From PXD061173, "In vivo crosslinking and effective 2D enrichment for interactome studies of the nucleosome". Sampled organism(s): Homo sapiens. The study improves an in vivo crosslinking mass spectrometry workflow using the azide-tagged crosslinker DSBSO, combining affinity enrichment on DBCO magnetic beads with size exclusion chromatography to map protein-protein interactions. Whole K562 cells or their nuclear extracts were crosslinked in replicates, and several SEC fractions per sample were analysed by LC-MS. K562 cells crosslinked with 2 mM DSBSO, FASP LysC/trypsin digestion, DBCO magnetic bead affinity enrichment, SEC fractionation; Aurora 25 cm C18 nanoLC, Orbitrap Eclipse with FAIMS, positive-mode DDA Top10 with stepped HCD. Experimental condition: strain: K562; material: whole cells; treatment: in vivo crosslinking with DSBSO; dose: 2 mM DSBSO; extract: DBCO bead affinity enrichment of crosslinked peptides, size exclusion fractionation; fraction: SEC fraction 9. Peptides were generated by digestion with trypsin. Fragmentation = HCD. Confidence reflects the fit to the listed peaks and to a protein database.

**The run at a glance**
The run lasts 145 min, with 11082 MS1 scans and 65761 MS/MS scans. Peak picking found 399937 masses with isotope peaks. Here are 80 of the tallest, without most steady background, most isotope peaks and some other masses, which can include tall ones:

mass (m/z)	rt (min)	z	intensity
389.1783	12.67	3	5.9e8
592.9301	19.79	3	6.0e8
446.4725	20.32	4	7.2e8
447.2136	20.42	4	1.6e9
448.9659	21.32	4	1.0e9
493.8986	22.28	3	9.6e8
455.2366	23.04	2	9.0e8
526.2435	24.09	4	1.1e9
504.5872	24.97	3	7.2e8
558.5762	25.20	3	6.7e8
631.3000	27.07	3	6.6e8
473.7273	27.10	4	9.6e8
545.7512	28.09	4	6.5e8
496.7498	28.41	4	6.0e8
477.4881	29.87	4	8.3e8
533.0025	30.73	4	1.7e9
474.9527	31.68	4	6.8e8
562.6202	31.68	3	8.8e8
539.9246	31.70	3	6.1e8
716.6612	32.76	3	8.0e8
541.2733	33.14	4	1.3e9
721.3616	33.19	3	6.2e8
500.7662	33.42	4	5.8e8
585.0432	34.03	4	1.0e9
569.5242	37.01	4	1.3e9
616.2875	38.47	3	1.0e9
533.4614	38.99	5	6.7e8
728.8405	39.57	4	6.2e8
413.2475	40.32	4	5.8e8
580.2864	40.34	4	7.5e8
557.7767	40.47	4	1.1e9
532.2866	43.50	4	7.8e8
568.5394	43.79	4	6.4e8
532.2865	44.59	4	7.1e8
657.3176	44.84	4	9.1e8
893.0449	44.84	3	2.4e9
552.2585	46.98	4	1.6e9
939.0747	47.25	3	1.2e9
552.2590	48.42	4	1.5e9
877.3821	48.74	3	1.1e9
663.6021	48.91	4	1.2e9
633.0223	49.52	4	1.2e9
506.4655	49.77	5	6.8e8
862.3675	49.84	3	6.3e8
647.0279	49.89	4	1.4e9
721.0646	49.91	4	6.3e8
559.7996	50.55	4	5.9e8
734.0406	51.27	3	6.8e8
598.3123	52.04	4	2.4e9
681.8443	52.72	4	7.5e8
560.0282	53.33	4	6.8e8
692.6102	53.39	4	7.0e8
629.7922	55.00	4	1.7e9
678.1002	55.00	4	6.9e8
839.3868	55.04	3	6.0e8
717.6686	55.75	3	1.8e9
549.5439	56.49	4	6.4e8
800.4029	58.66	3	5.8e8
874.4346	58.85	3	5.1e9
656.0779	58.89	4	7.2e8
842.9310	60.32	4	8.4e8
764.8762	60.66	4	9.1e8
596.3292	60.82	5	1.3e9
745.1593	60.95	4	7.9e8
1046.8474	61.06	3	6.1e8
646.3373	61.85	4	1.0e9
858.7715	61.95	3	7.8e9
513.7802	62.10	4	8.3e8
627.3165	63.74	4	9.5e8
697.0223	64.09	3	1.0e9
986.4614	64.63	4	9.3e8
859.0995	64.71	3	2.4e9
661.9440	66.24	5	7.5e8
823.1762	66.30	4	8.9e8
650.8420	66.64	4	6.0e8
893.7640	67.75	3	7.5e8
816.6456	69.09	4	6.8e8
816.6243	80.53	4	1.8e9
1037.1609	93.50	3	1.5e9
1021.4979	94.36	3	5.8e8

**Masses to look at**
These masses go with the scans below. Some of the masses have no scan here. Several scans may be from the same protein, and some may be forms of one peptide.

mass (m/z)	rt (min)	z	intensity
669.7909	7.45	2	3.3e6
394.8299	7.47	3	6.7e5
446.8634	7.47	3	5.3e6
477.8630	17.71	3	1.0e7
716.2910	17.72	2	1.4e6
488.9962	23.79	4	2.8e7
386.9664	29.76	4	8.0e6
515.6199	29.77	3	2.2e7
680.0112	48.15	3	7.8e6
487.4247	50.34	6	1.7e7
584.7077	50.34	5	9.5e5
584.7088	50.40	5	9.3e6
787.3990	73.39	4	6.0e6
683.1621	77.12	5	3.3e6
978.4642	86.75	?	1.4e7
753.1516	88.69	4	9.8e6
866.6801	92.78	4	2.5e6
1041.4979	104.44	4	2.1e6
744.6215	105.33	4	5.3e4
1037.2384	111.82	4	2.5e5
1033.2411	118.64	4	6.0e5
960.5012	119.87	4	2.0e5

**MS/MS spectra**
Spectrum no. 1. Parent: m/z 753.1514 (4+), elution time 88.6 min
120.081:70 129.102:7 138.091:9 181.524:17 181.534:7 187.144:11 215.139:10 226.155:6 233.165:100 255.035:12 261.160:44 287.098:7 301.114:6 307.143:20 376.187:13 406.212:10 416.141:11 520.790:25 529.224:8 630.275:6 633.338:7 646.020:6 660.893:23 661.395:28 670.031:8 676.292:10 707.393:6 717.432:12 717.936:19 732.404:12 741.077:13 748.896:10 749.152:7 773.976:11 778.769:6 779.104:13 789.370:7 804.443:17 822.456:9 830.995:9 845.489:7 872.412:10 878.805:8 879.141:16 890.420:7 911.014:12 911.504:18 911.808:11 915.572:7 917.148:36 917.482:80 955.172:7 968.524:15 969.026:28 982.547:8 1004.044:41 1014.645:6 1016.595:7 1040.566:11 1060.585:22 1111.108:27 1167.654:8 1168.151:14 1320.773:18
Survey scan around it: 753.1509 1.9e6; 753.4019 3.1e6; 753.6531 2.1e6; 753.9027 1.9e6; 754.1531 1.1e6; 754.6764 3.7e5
ID: FLDGNELTLADC[Carbamidomethyl]NLLPKLHIVQVVC[Carbamidomethyl]K
Confidence: very strong
From: Chloride intracellular channel protein 1 (CLIC1, O00299)
Annotation:
233.17  a2
917.48  y24 3+ iso1
120.08  Imm-F
261.16  b2
1004.04  y17 2+
917.15  y24 3+
661.40  y11 2+ iso1
969.03  y16 2+ iso1
1111.11  y19 2+
660.89  y11 2+
1060.59  y18 2+
307.14  y2
717.94  y12 2+ iso1
1320.77  y11
879.14  y23 3+ iso1
968.52  y16 2+
1168.15  y20 2+ iso1
779.10  y20 3+ iso1
741.08  y19 3+
376.19  b3
717.43  y12 2+
911.01  y15 2+
732.40  y6
187.14  LT-CO internal
773.98  y13 2+
416.14  DGNE internal
676.29  b6
215.14  LT internal
872.41  b8-H2O
748.90  prec-NH3 4+
406.21  y3
831.00  y14 2+
878.81  y23 3+
1167.65  y20 2+
982.55  y8
287.10  DGN internal
845.49  y7
890.42  b8
129.10  y1-H2O
789.37  b7
633.34  y5
749.15  prec-NH3 4+ iso1
955.17  b25 3+
778.77  y20 3+
707.39  y18 3+
646.02  y16 3+
226.16  PK internal
301.11  GNE internal

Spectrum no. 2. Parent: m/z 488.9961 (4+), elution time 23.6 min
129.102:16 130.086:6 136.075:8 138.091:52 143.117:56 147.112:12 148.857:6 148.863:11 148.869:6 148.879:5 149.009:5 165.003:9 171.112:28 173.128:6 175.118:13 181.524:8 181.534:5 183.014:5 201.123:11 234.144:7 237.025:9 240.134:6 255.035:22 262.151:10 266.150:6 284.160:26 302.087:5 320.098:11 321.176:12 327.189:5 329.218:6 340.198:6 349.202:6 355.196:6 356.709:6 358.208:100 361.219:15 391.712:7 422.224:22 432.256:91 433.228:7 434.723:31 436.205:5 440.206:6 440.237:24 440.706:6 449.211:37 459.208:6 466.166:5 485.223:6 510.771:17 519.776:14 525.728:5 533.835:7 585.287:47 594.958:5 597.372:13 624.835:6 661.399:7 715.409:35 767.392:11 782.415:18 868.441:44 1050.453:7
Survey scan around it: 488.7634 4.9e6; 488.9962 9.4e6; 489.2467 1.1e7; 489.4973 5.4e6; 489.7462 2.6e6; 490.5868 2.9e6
ID: TVTYKHMDPPPAPVQDR with an M+1 precursor
Confidence: weak
From: Microtubule-associated protein 1B (MAP1B, P46821), if the peptide is right
Annotation:
284.16  b3-H2O
440.24  y8 2+
782.42  y7
175.12  y1
201.12  b2
136.08  Imm-Y
391.71  y7 2+
173.13  a2

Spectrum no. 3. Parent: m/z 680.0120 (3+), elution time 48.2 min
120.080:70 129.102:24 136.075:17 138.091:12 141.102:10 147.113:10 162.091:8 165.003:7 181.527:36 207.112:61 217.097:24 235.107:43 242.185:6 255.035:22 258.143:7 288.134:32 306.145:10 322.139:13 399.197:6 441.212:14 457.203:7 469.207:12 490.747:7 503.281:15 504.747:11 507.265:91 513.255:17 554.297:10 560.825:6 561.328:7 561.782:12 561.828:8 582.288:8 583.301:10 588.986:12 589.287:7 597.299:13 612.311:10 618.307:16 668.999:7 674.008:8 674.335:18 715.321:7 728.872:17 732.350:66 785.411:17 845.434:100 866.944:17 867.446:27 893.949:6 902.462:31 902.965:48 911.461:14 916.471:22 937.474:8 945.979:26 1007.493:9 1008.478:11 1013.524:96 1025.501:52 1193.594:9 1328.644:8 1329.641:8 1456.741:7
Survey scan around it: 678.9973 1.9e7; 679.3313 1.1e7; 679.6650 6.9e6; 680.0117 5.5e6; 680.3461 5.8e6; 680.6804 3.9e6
ID: FSAYIKNSNPALNDNLEK
Confidence: very strong
From: Chloride intracellular channel protein 1 (CLIC1, O00299)
Annotation:
845.43  y7
1013.52  y9
507.27  y9 2+
120.08  Imm-F
732.35  y6
207.11  a2
1025.50  b9
902.97  y16 2+ iso1
235.11  b2
288.13  b3-H2O
902.46  y16 2+
867.45  y15 2+ iso1
945.98  y17 2+
217.10  b2-H2O
129.10  y1-H2O
916.47  y8
674.34  prec-NH3 3+
785.41  y14 2+
513.26  b9 2+
866.94  y15 2+
728.87  y13 2+
136.08  Imm-Y
618.31  y5
503.28  y4
441.21  a4
911.46  b8
597.30  b11 2+
322.14  SAY internal
561.78  b10 2+
469.21  b4
504.75  b9-NH3 2+
1008.48  b9-NH3
306.15  b3
147.11  y1
554.30  a5
1193.59  b11
1007.49  b9-H2O
1329.64  y12 iso1
582.29  b5
1328.64  y12
674.01  prec-H2O 3+
457.20  LNDN internal
258.14  y2-H2O
1456.74  y13
715.32  y6-NH3
893.95  y16-NH3 2+
242.19  IK internal

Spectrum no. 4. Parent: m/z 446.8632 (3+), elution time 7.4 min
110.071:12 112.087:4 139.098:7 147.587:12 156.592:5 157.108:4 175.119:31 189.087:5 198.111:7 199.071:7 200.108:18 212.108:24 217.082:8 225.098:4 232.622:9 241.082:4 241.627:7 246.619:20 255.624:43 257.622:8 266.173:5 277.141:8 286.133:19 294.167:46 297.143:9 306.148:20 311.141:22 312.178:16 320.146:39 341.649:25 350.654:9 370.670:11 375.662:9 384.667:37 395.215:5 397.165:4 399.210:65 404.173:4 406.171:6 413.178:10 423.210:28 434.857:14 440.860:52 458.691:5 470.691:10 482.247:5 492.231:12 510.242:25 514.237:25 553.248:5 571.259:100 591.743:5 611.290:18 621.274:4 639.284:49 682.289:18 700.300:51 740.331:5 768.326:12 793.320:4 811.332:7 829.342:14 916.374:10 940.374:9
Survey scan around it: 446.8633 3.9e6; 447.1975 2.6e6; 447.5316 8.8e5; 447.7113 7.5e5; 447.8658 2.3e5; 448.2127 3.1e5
ID: RHESEEGDSHR
Confidence: very strong
From: Pre-mRNA 3'-end-processing factor FIP1 (FIP1L1, Q6UN15)
Annotation:
571.26  y5
399.21  y3
440.86  prec-H2O 3+
700.30  y6
639.28  b5
294.17  b2
255.62  b4 2+
320.15  b5 2+
384.67  b6 2+
175.12  y1
423.21  b3
510.24  b4
514.24  y4
341.65  y6-H2O 2+
212.11  b3 2+
311.14  b5-H2O 2+
246.62  b4-H2O 2+
286.13  y5 2+
200.11  y3 2+
682.29  y6-H2O
611.29  a5
312.18  y2
829.34  y7
492.23  b4-H2O
110.07  Imm-H
768.33  b6
147.59  b2 2+
470.69  b8 2+
413.18  b7 2+
916.37  y8
375.66  b6-H2O 2+
940.37  b8
350.65  y6 2+
217.08  ES internal
257.62  y4 2+
277.14  b2-NH3
199.07  ES-H2O internal
811.33  y7-H2O
406.17  y7-H2O 2+
482.25  a4
395.22  a3
740.33  a6
591.74  y10 2+
156.59  y2 2+
266.17  a2
553.25  y5-H2O
189.09  ES-CO internal
458.69  y8 2+
225.10  SH internal
404.17  b7-H2O 2+
621.27  b5-H2O
157.11  y1-H2O
112.09  Imm-R-NH3

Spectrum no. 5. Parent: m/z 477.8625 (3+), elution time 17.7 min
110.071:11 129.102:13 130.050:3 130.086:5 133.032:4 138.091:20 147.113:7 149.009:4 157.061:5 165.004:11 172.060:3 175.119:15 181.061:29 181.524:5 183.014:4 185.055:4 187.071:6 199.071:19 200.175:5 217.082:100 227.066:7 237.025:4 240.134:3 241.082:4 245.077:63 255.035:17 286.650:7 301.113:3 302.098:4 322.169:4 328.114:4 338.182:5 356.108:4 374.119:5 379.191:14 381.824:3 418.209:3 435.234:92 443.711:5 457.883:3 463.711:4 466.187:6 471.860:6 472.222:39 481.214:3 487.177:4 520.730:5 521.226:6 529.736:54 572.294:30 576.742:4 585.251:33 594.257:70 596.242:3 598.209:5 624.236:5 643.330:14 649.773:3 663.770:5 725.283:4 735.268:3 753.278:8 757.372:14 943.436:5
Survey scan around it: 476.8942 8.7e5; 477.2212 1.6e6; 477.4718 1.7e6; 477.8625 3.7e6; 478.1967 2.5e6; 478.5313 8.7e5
ID: DEEDGENAHPYR
Confidence: very strong
From: SAM domain-containing protein SAMSN-1 (SAMSN1, Q9NSI8)
Annotation:
217.08  a2
435.23  y3
594.26  y10 2+
245.08  b2
529.74  y9 2+
472.22  y8 2+
585.25  y10-H2O 2+
572.29  y4
175.12  y1
757.37  y6
643.33  y5
379.19  y6 2+
110.07  Imm-H
227.07  b2-H2O
286.65  y4 2+
187.07  GE internal
471.86  prec-H2O 3+
521.23  y9-NH3 2+
338.18  y2
520.73  y9-H2O 2+
943.44  y8
443.71  y7 2+
374.12  b3
302.10  EDG internal
322.17  y5 2+
463.71  y8-NH3 2+
356.11  b3-H2O
418.21  y3-NH3
649.77  y11-H2O 2+
301.11  GEN internal

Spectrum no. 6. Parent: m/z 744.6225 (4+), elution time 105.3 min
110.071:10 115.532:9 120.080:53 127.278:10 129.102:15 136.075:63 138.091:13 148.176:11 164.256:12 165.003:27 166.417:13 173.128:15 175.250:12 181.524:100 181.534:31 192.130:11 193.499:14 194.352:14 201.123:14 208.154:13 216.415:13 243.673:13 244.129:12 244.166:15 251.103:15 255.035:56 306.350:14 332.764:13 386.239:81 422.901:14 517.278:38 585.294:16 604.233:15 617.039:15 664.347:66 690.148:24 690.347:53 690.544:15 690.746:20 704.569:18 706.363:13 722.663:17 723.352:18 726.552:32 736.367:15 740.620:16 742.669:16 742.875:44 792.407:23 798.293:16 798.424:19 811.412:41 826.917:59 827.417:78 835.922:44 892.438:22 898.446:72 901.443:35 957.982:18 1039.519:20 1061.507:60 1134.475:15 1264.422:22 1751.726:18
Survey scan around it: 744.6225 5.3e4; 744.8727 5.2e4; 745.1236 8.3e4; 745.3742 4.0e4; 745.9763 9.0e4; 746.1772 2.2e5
ID: TEHKLEITM[Oxidation]LSQGVSMLYSFFMPAAK
Confidence: strong
From: Ubiquitin-like modifier-activating enzyme 1 (UBA1, P22314)
Annotation:
386.24  y4
827.42  b15-NH3 2+
898.45  y8
664.35  y6
136.08  Imm-Y
1061.51  y9
826.92  b15-H2O 2+
120.08  Imm-F
835.92  b15 2+
742.88  b13 2+
811.41  y7
517.28  y5
901.44  b16 2+
792.41  b14 2+
892.44  b16-H2O 2+
1039.52  b18 2+
957.98  b17 2+
251.10  YS internal
129.10  y1-H2O
201.12  y2-NH3
244.13  GVS internal
110.07  Imm-H

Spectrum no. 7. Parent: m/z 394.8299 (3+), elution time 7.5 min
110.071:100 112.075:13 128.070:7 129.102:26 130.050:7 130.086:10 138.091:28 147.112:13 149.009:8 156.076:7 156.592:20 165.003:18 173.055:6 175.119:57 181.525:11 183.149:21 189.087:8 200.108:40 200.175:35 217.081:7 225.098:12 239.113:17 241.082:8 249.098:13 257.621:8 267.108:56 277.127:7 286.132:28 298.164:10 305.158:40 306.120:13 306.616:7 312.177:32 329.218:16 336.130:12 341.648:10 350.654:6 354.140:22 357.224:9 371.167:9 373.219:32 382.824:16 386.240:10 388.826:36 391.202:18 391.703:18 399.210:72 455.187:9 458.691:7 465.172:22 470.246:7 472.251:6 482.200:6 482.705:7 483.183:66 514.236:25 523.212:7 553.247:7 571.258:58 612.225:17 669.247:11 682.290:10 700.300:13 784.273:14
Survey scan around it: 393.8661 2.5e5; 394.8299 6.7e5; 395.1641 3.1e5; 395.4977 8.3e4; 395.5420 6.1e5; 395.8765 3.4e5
Relative to scan 4, the neutral mass is about 156.10 Da lighter. The peaks in common include that scan's y3 2+, y4, y4 2+, y5, y5 2+, y6, y6 2+ and y8 2+. Moved by the same mass, divided by the ion's charge: scan 4's b3 to 267.11 (b2 here), b4 to 354.14 (b3 here), b5 to 483.18 (b4 here), b6 to 612.23 (b5 here), b6 2+ to 306.62 (b5 2+ here).
ID: HESEEGDSHR
Confidence: very strong
From: Pre-mRNA 3'-end-processing factor FIP1 (FIP1L1, Q6UN15)
Annotation:
110.07  Imm-H
399.21  y3
483.18  b4
571.26  y5
175.12  y1
267.11  b2
200.11  y3 2+
388.83  prec-H2O 3+
312.18  y2
286.13  y5 2+
514.24  y4
354.14  b3
465.17  b4-H2O
156.59  y2 2+
239.11  a2
612.23  b5
784.27  b7
700.30  y6
249.10  b2-H2O
225.10  SH internal
336.13  b3-H2O
669.25  b6
341.65  y6-H2O 2+
682.29  y6-H2O
455.19  a4
257.62  y4 2+
189.09  ES-CO internal
458.69  y8 2+
277.13  y5-H2O 2+
553.25  y5-H2O
306.62  b5 2+
523.21  y9 2+
217.08  ES internal
173.06  GD internal
350.65  y6 2+

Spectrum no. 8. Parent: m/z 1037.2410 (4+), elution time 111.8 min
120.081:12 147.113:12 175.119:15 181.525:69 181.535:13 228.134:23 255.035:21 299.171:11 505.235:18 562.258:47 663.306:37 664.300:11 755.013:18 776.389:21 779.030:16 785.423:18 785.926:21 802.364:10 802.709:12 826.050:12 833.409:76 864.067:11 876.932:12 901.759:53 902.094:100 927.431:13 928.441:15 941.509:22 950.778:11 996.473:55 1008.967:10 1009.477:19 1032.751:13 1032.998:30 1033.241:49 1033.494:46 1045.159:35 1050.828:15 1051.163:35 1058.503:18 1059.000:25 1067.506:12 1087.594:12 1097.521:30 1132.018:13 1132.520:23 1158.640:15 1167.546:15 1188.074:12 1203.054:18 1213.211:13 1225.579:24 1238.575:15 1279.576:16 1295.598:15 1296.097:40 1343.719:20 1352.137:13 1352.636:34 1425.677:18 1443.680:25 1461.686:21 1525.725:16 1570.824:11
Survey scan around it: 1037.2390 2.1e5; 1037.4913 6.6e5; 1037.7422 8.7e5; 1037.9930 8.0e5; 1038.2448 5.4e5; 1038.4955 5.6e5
ID: C[Carbamidomethyl]PHPLTFDVN[Ammonia-loss]NPLHLDYVM[Oxidation]AAANLFAQTYGLTGSQDR
Confidence: very weak
Also possible: C[Carbamidomethyl]PHPLTFDVNN[Ammonia-loss]PLHLDYVM[Oxidation]AAANLFAQTYGLTGSQDR (very weak)
From: Ubiquitin-like modifier-activating enzyme 1 (UBA1, P22314), if the peptide is right
Annotation under the best match:
902.09  b24 3+ iso1
833.41  y8
996.47  y9
901.76  b24 3+
562.26  y5
1296.10  b23 2+ iso1
663.31  y6
1051.16  b28 3+ iso1
1352.64  b24 2+ iso1
1097.52  y10
1059.00  b18 2+ iso1
1443.68  y13
1225.58  y11
1132.52  b19 2+ iso1
228.13  NL internal
776.39  y7
1009.48  b17 2+ iso1
1203.05  b21 2+
755.01  b19 3+
1058.50  b18 2+
505.24  y4
1425.68  b25 2+
175.12  y1
1050.83  b28 3+
1238.58  b22 2+
1167.55  b20 2+
1295.60  b23 2+
1352.14  b24 2+
1132.02  b19 2+
927.43  b16 2+
1067.51  b9
826.05  b22 3+
120.08  Imm-F
950.78  b25 3+
299.17  ANL internal
864.07  b23 3+
1008.97  b17 2+

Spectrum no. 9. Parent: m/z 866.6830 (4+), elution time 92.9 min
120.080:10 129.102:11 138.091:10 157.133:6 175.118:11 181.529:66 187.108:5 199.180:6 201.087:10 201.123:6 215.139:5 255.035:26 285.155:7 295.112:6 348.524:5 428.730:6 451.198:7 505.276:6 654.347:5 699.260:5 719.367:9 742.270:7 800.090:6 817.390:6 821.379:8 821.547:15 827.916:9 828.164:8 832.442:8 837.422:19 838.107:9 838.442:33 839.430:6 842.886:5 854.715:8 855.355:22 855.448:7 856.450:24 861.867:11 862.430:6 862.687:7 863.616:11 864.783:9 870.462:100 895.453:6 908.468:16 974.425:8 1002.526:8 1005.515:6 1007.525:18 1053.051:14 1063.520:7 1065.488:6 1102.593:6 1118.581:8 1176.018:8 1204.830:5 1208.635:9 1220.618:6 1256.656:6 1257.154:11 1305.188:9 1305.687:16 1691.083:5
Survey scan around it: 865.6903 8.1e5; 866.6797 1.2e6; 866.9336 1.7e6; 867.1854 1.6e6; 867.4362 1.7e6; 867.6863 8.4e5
ID: GVFM[Oxidation]MC[Carbamidomethyl]IPPPNVTGSLHLGHALTNAIQDSLTR
Confidence: moderate
Also possible: GVFMM[Oxidation]C[Carbamidomethyl]IPPPNVTGSLHLGHALTNAIQDSLTR (very weak)
From: Valine--tRNA ligase (VARS1, P26640)
Annotation under the best match:
870.46  y25 3+
855.36  b7
1305.69  y25 2+ iso1
1053.05  y20 2+
1257.15  y24 2+ iso1
129.10  a2
175.12  y1
120.08  Imm-F
838.11  y24 3+
719.37  y6
1305.19  y25 2+
832.44  y7
1002.53  y19 2+
1118.58  y10
1063.52  b30 3+
862.69  prec-NH3 4+ iso1
742.27  b6
451.20  b4
1102.59  y21 2+
505.28  PPPNV internal
1256.66  y24 2+
862.43  prec-NH3 4+

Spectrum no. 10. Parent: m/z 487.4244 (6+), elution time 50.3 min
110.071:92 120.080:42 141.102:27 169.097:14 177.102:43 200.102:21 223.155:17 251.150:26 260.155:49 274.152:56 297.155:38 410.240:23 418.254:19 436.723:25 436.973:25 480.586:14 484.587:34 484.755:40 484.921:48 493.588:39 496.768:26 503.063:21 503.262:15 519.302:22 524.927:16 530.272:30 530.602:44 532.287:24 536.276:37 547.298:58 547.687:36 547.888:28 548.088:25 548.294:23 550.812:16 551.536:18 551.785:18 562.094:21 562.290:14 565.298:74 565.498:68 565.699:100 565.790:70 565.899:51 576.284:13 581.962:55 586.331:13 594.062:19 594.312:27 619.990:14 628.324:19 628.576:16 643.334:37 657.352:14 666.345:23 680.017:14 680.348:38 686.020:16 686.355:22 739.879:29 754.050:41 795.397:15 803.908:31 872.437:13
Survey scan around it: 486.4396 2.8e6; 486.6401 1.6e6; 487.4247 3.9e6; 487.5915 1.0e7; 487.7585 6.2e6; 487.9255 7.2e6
ID: PAQLHIGFQALHQFC[Carbamidomethyl]AQHGRPPRPR
Confidence: very strong
From: Ubiquitin-like modifier-activating enzyme 1 (UBA1, P22314)
Annotation:
110.07  Imm-H
547.30  b5
274.15  b5 2+
581.96  y14 3+
484.92  prec-NH3 6+ iso2
120.08  Imm-F
754.05  y19 3+
484.76  prec-NH3 6+ iso1
493.59  y12 3+
297.16  b3
536.28  y13 3+
643.33  y16 3+
484.59  prec-NH3 6+
803.91  y13 2+
530.27  b5-NH3
739.88  y12 2+
141.10  a2
251.15  LH internal
496.77  b9 2+
532.29  b10 2+
666.35  y11 2+
410.24  b4
686.36  y17 3+ iso1
519.30  a5
200.10  AQ internal
418.25  y7 2+
223.16  LH-CO internal
550.81  y9 2+
686.02  y17 3+
795.40  y13-NH3 2+
169.10  b2
657.35  b12 2+
586.33  y10 2+
872.44  y14 2+

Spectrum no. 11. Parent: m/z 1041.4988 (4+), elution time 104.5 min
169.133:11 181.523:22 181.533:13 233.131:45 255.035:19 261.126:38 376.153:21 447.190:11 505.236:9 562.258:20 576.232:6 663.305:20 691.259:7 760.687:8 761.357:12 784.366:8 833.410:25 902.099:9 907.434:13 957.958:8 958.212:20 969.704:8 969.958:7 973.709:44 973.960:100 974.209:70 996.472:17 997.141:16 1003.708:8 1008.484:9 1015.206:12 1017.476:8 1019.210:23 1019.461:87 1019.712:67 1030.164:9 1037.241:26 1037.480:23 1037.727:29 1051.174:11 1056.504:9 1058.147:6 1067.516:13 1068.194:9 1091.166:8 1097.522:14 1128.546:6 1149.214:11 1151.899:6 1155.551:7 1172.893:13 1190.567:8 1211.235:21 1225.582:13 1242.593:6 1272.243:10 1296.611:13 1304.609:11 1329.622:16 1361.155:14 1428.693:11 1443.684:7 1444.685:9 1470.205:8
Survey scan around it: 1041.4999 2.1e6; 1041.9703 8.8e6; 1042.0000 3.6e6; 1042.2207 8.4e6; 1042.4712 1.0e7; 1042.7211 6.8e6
ID: C[Carbamidomethyl]PHPLTFDVNNPLHLDYVM[Oxidation]AAANLFAQTYGLTGSQDR
Confidence: strong
From: Ubiquitin-like modifier-activating enzyme 1 (UBA1, P22314)
Annotation:
1037.24  prec-NH3 4+
833.41  y8
663.31  y6
562.26  y5
996.47  y9
1329.62  y24 2+
1097.52  y10
1225.58  y11
907.43  b24 3+
1296.61  y12
1008.48  b17-H2O 2+
505.24  y4
1056.50  b28 3+
1444.69  y13 iso1
760.69  b19 3+
784.37  b20 3+
1017.48  b17 2+
1443.68  y13

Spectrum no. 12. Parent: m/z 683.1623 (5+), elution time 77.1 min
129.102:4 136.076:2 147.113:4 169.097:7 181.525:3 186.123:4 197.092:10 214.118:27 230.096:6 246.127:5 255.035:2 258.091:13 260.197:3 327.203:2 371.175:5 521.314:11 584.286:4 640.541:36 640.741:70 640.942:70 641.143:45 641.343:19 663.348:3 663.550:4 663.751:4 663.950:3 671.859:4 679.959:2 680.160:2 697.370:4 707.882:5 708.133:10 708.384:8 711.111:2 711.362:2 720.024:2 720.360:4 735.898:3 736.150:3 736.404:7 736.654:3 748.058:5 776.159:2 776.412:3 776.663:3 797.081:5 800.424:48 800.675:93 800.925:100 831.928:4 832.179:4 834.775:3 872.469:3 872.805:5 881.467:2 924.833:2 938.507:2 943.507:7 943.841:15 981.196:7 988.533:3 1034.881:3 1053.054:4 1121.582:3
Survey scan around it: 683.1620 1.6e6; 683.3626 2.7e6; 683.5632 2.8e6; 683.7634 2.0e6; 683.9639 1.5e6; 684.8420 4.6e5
ID: VNPC[Carbamidomethyl]IGGVILFHETLYQKADDGRPFPQVIK
Confidence: very strong
From: Fructose-bisphosphate aldolase A (ALDOA, P04075)
Annotation:
640.94  y28 5+ iso2
640.74  y28 5+ iso1
641.14  y28 5+ iso3
640.54  y28 5+
214.12  b2
943.84  y25 3+ iso1
521.31  y9 2+
197.09  b2-NH3
943.51  y25 3+
981.20  y26 3+
748.06  y19 3+
872.81  y22 3+ iso1
797.08  y20 3+
186.12  a2
147.11  y1
129.10  y1-H2O
671.86  y12 2+
1053.05  y18 2+
584.29  b5
988.53  y17 2+
260.20  y2
834.78  y21 3+
872.47  y22 3+
1121.58  y19 2+
663.35  y12-NH3 2+
136.08  Imm-Y
881.47  y15 2+

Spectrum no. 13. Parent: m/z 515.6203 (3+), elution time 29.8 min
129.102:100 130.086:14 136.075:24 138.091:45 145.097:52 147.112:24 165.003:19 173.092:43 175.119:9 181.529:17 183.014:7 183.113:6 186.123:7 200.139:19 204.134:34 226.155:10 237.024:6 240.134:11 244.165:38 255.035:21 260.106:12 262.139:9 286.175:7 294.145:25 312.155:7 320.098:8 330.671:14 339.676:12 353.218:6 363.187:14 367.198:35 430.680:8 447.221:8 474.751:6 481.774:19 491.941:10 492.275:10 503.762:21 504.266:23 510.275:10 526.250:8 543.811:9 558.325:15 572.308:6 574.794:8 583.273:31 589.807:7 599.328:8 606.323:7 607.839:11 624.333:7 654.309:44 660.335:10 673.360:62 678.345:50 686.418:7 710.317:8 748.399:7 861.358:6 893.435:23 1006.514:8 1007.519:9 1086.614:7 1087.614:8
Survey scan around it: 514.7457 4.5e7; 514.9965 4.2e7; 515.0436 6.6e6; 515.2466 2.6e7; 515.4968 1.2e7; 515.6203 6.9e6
ID: AKMQASIEKGGSLPK
Confidence: very strong
From: Nucleophosmin (NPM1, P06748)
Annotation:
129.10  y1-H2O
673.36  y13 2+
244.17  y2
147.11  y1
200.14  b2
558.33  y6
130.09  y1-NH3
607.84  y12 2+
492.28  y14 3+ iso1
226.16  y2-H2O
491.94  y14 3+
543.81  y11 2+
1087.61  y11 iso1
599.33  y12-NH3 2+
1086.61  y11
686.42  y7
183.11  b2-NH3

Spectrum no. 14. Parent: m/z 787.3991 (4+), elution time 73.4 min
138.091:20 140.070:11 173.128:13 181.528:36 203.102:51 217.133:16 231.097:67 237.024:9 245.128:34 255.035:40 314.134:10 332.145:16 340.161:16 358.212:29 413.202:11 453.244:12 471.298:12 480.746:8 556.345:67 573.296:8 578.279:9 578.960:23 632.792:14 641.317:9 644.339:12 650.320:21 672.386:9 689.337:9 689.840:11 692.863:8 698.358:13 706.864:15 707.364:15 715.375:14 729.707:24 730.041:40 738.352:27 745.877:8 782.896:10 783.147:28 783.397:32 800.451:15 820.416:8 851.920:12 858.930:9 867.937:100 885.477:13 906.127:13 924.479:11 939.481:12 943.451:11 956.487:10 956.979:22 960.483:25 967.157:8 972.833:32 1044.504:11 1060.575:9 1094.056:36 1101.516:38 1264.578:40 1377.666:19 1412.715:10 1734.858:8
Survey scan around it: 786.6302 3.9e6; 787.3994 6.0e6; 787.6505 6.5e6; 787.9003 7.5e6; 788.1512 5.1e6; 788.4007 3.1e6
ID: TETVQKLC[Carbamidomethyl]PGGQLPFLLYGTEVHTDTNK
Confidence: very strong
From: Chloride intracellular channel protein 1 (CLIC1, O00299)
Annotation:
867.94  y15 2+
231.10  b2
203.10  a2
1264.58  y11
730.04  y20 3+ iso1
1101.52  y10
1094.06  y20 2+
245.13  PF internal
783.40  prec-NH3 4+ iso1
972.83  y26 3+
358.21  LPF internal
783.15  prec-NH3 4+
960.48  b8
729.71  y20 3+
578.96  y15 3+
650.32  b12 2+
1377.67  y12
332.15  b3
217.13  PF-CO internal
340.16  PGGQ internal
707.36  b13 2+ iso1
800.45  b7
706.86  b13 2+
632.79  y11 2+
906.13  y24 3+
471.30  LPFL internal
453.24  PGGQL internal
413.20  b4-H2O
689.84  y12 2+ iso1
924.48  y16 2+
943.45  y8
1044.50  y9
782.90  prec-H2O 4+
1412.72  b13
314.13  b3-H2O
578.28  y5
641.32  b12-H2O 2+
858.93  y15-H2O 2+
689.34  y12 2+
745.88  y13 2+
480.75  b8 2+
820.42  b15-NH3 2+
1734.86  y15

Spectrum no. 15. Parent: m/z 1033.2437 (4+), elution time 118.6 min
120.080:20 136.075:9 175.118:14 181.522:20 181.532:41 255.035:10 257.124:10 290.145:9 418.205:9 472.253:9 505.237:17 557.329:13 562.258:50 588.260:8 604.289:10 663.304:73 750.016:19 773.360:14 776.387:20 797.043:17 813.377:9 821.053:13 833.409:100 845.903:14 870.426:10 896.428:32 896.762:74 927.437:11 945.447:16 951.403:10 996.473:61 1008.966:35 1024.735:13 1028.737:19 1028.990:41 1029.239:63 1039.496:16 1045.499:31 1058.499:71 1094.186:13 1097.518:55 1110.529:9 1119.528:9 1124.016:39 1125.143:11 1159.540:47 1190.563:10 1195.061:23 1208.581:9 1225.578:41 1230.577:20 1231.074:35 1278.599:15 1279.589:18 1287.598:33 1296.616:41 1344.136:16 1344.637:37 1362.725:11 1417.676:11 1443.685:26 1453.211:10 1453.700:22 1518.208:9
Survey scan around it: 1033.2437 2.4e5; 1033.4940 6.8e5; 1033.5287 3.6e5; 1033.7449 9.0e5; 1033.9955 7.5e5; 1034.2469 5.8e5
Against scan 11, this peptide measures about 33.02 Da lighter. Recurring here: that scan's y5, y6, y8, y9, y10, y11, y12 and y13. Moved by the same mass, divided by the ion's charge: scan 11's b20 3+ to 773.36, b24 3+ to 896.43, b28 3+ to 1045.50.
ID: C[Pyro-carbamidomethyl]PHPLTFDVNNPLHLDYVMAAANLFAQTYGLTGSQDR
Confidence: moderate
From: Ubiquitin-like modifier-activating enzyme 1 (UBA1, P22314), if the peptide is right
Annotation:
833.41  y8
896.76  b24 3+ iso1
663.30  y6
1058.50  b18 2+
1029.24  prec-NH3 4+ iso1
996.47  y9
1097.52  y10
562.26  y5
1159.54  b20 2+
1028.99  prec-NH3 4+
1296.62  y12
1225.58  y11
1124.02  b19 2+
1344.64  b24 2+ iso1
1008.97  b17 2+
1231.07  b22 2+ iso1
1287.60  b23 2+
896.43  b24 3+
1045.50  b28 3+
1443.69  y13
1195.06  b21 2+
120.08  Imm-F
776.39  y7
1230.58  b22 2+
1028.74  prec-H2O 4+
1279.59  y12-NH3
797.04  b21 3+
505.24  y4
945.45  b25 3+
1344.14  b24 2+
1278.60  y12-H2O
773.36  b20 3+
175.12  y1
927.44  b16 2+
1417.68  b25 2+
951.40  b8
257.12  AAN internal
604.29  y11-H2O 2+
418.21  y3
813.38  b14 2+
136.08  Imm-Y
290.15  y2
588.26  b5

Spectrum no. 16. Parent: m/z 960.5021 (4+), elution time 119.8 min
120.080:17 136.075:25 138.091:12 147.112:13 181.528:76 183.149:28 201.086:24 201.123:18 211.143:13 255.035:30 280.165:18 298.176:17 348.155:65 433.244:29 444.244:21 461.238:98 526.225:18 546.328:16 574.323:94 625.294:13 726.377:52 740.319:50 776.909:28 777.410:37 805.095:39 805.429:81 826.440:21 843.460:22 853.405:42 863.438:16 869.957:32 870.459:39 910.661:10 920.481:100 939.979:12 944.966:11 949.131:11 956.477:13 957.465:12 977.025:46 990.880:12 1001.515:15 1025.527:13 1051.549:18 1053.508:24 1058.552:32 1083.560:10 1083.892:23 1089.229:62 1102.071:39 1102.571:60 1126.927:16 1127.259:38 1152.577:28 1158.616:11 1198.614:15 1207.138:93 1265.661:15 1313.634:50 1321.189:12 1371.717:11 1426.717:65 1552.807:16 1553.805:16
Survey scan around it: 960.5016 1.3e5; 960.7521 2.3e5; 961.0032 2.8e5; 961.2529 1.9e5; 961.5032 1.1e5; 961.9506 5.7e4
ID: AEFILPNGQEVDLPISYLTSVSSLIVW[Trp->Kynurenin]HPANPAEK
Confidence: strong
From: Microtubule-associated protein 1B (MAP1B, P46821)
Annotation:
920.48  y17 2+
461.24  b4
574.32  b5
1207.14  y22 2+
805.43  y22 3+ iso1
348.16  b3
1426.72  b13
1089.23  y30 3+
1102.57  y20 2+ iso1
726.38  y7
1313.63  b12
977.03  y18 2+
870.46  y16 2+ iso1
1102.07  y20 2+
805.10  y22 3+
1127.26  y31 3+ iso1
777.41  y14 2+ iso1
869.96  y16 2+
1058.55  y19 2+
433.24  a4
776.91  y14 2+
183.15  LP-CO internal
1152.58  y10
136.08  Imm-Y
1053.51  y9
201.09  b2
826.44  y15 2+
444.24  y4
201.12  IS internal
280.17  PIS-H2O internal
526.23  PNGQE internal
120.08  Imm-F
298.18  PIS internal
546.33  a5
1553.81  y14 iso1
863.44  y8
1126.93  y31 3+
1552.81  y14
1265.66  y11
1198.61  b11
147.11  y1
211.14  LP internal
625.29  PNGQEV internal
1321.19  y24 2+
1158.62  y21 2+

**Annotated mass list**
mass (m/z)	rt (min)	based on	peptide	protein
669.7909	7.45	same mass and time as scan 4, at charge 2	RHESEEGDSHR	FIP1L1
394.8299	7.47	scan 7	HESEEGDSHR	FIP1L1
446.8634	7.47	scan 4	RHESEEGDSHR	FIP1L1
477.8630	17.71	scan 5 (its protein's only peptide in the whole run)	DEEDGENAHPYR	SAMSN1 (rests on one peptide)
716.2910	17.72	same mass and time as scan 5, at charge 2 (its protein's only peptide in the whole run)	DEEDGENAHPYR	SAMSN1 (rests on one peptide)
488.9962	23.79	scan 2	TVTYKHMDPPPAPVQDR with an M+1 precursor (uncertain)	MAP1B, if the peptide is right
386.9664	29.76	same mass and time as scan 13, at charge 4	AKMQASIEKGGSLPK	NPM1
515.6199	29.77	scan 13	AKMQASIEKGGSLPK	NPM1
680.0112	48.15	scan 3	FSAYIKNSNPALNDNLEK	CLIC1
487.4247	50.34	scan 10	PAQLHIGFQALHQFC[Carbamidomethyl]AQHGRPPRPR	UBA1
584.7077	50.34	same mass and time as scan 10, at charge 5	PAQLHIGFQALHQFC[Carbamidomethyl]AQHGRPPRPR	UBA1
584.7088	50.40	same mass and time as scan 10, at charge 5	PAQLHIGFQALHQFC[Carbamidomethyl]AQHGRPPRPR	UBA1
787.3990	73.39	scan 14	TETVQKLC[Carbamidomethyl]PGGQLPFLLYGTEVHTDTNK	CLIC1
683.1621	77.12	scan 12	VNPC[Carbamidomethyl]IGGVILFHETLYQKADDGRPFPQVIK	ALDOA
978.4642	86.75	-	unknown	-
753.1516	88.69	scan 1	FLDGNELTLADC[Carbamidomethyl]NLLPKLHIVQVVC[Carbamidomethyl]K	CLIC1
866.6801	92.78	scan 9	GVFM[Oxidation]MC[Carbamidomethyl]IPPPNVTGSLHLGHALTNAIQDSLTR (site uncertain)	VARS1
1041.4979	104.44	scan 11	C[Carbamidomethyl]PHPLTFDVNNPLHLDYVM[Oxidation]AAANLFAQTYGLTGSQDR	UBA1
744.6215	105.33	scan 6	TEHKLEITM[Oxidation]LSQGVSMLYSFFMPAAK	UBA1
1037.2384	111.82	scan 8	C[Carbamidomethyl]PHPLTFDVN[Ammonia-loss]NPLHLDYVM[Oxidation]AAANLFAQTYGLTGSQDR (only a guess)	UBA1, if the peptide is right
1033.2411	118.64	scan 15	C[Pyro-carbamidomethyl]PHPLTFDVNNPLHLDYVMAAANLFAQTYGLTGSQDR (uncertain)	UBA1, if the peptide is right
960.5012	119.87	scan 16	AEFILPNGQEVDLPISYLTSVSSLIVW[Trp->Kynurenin]HPANPAEK	MAP1B

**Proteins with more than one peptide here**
- Scans 1, 3 and 14: 3 peptides of Chloride intracellular channel protein 1 (CLIC1, O00299). These scans cover residues 52-79, 114-131 and 167-192 of its 241 residues.
- Scans 4 and 7: 2 peptides of Pre-mRNA 3'-end-processing factor FIP1 (FIP1L1, Q6UN15). These scans cover residues 551-561 of its 594 residues.
- Scans 6, 10 and 11: 3 peptides of Ubiquitin-like modifier-activating enzyme 1 (UBA1, P22314). These scans cover residues 326-350, 748-784 and 981-1006 of its 1058 residues. Scans 8 and 15 may belong here too.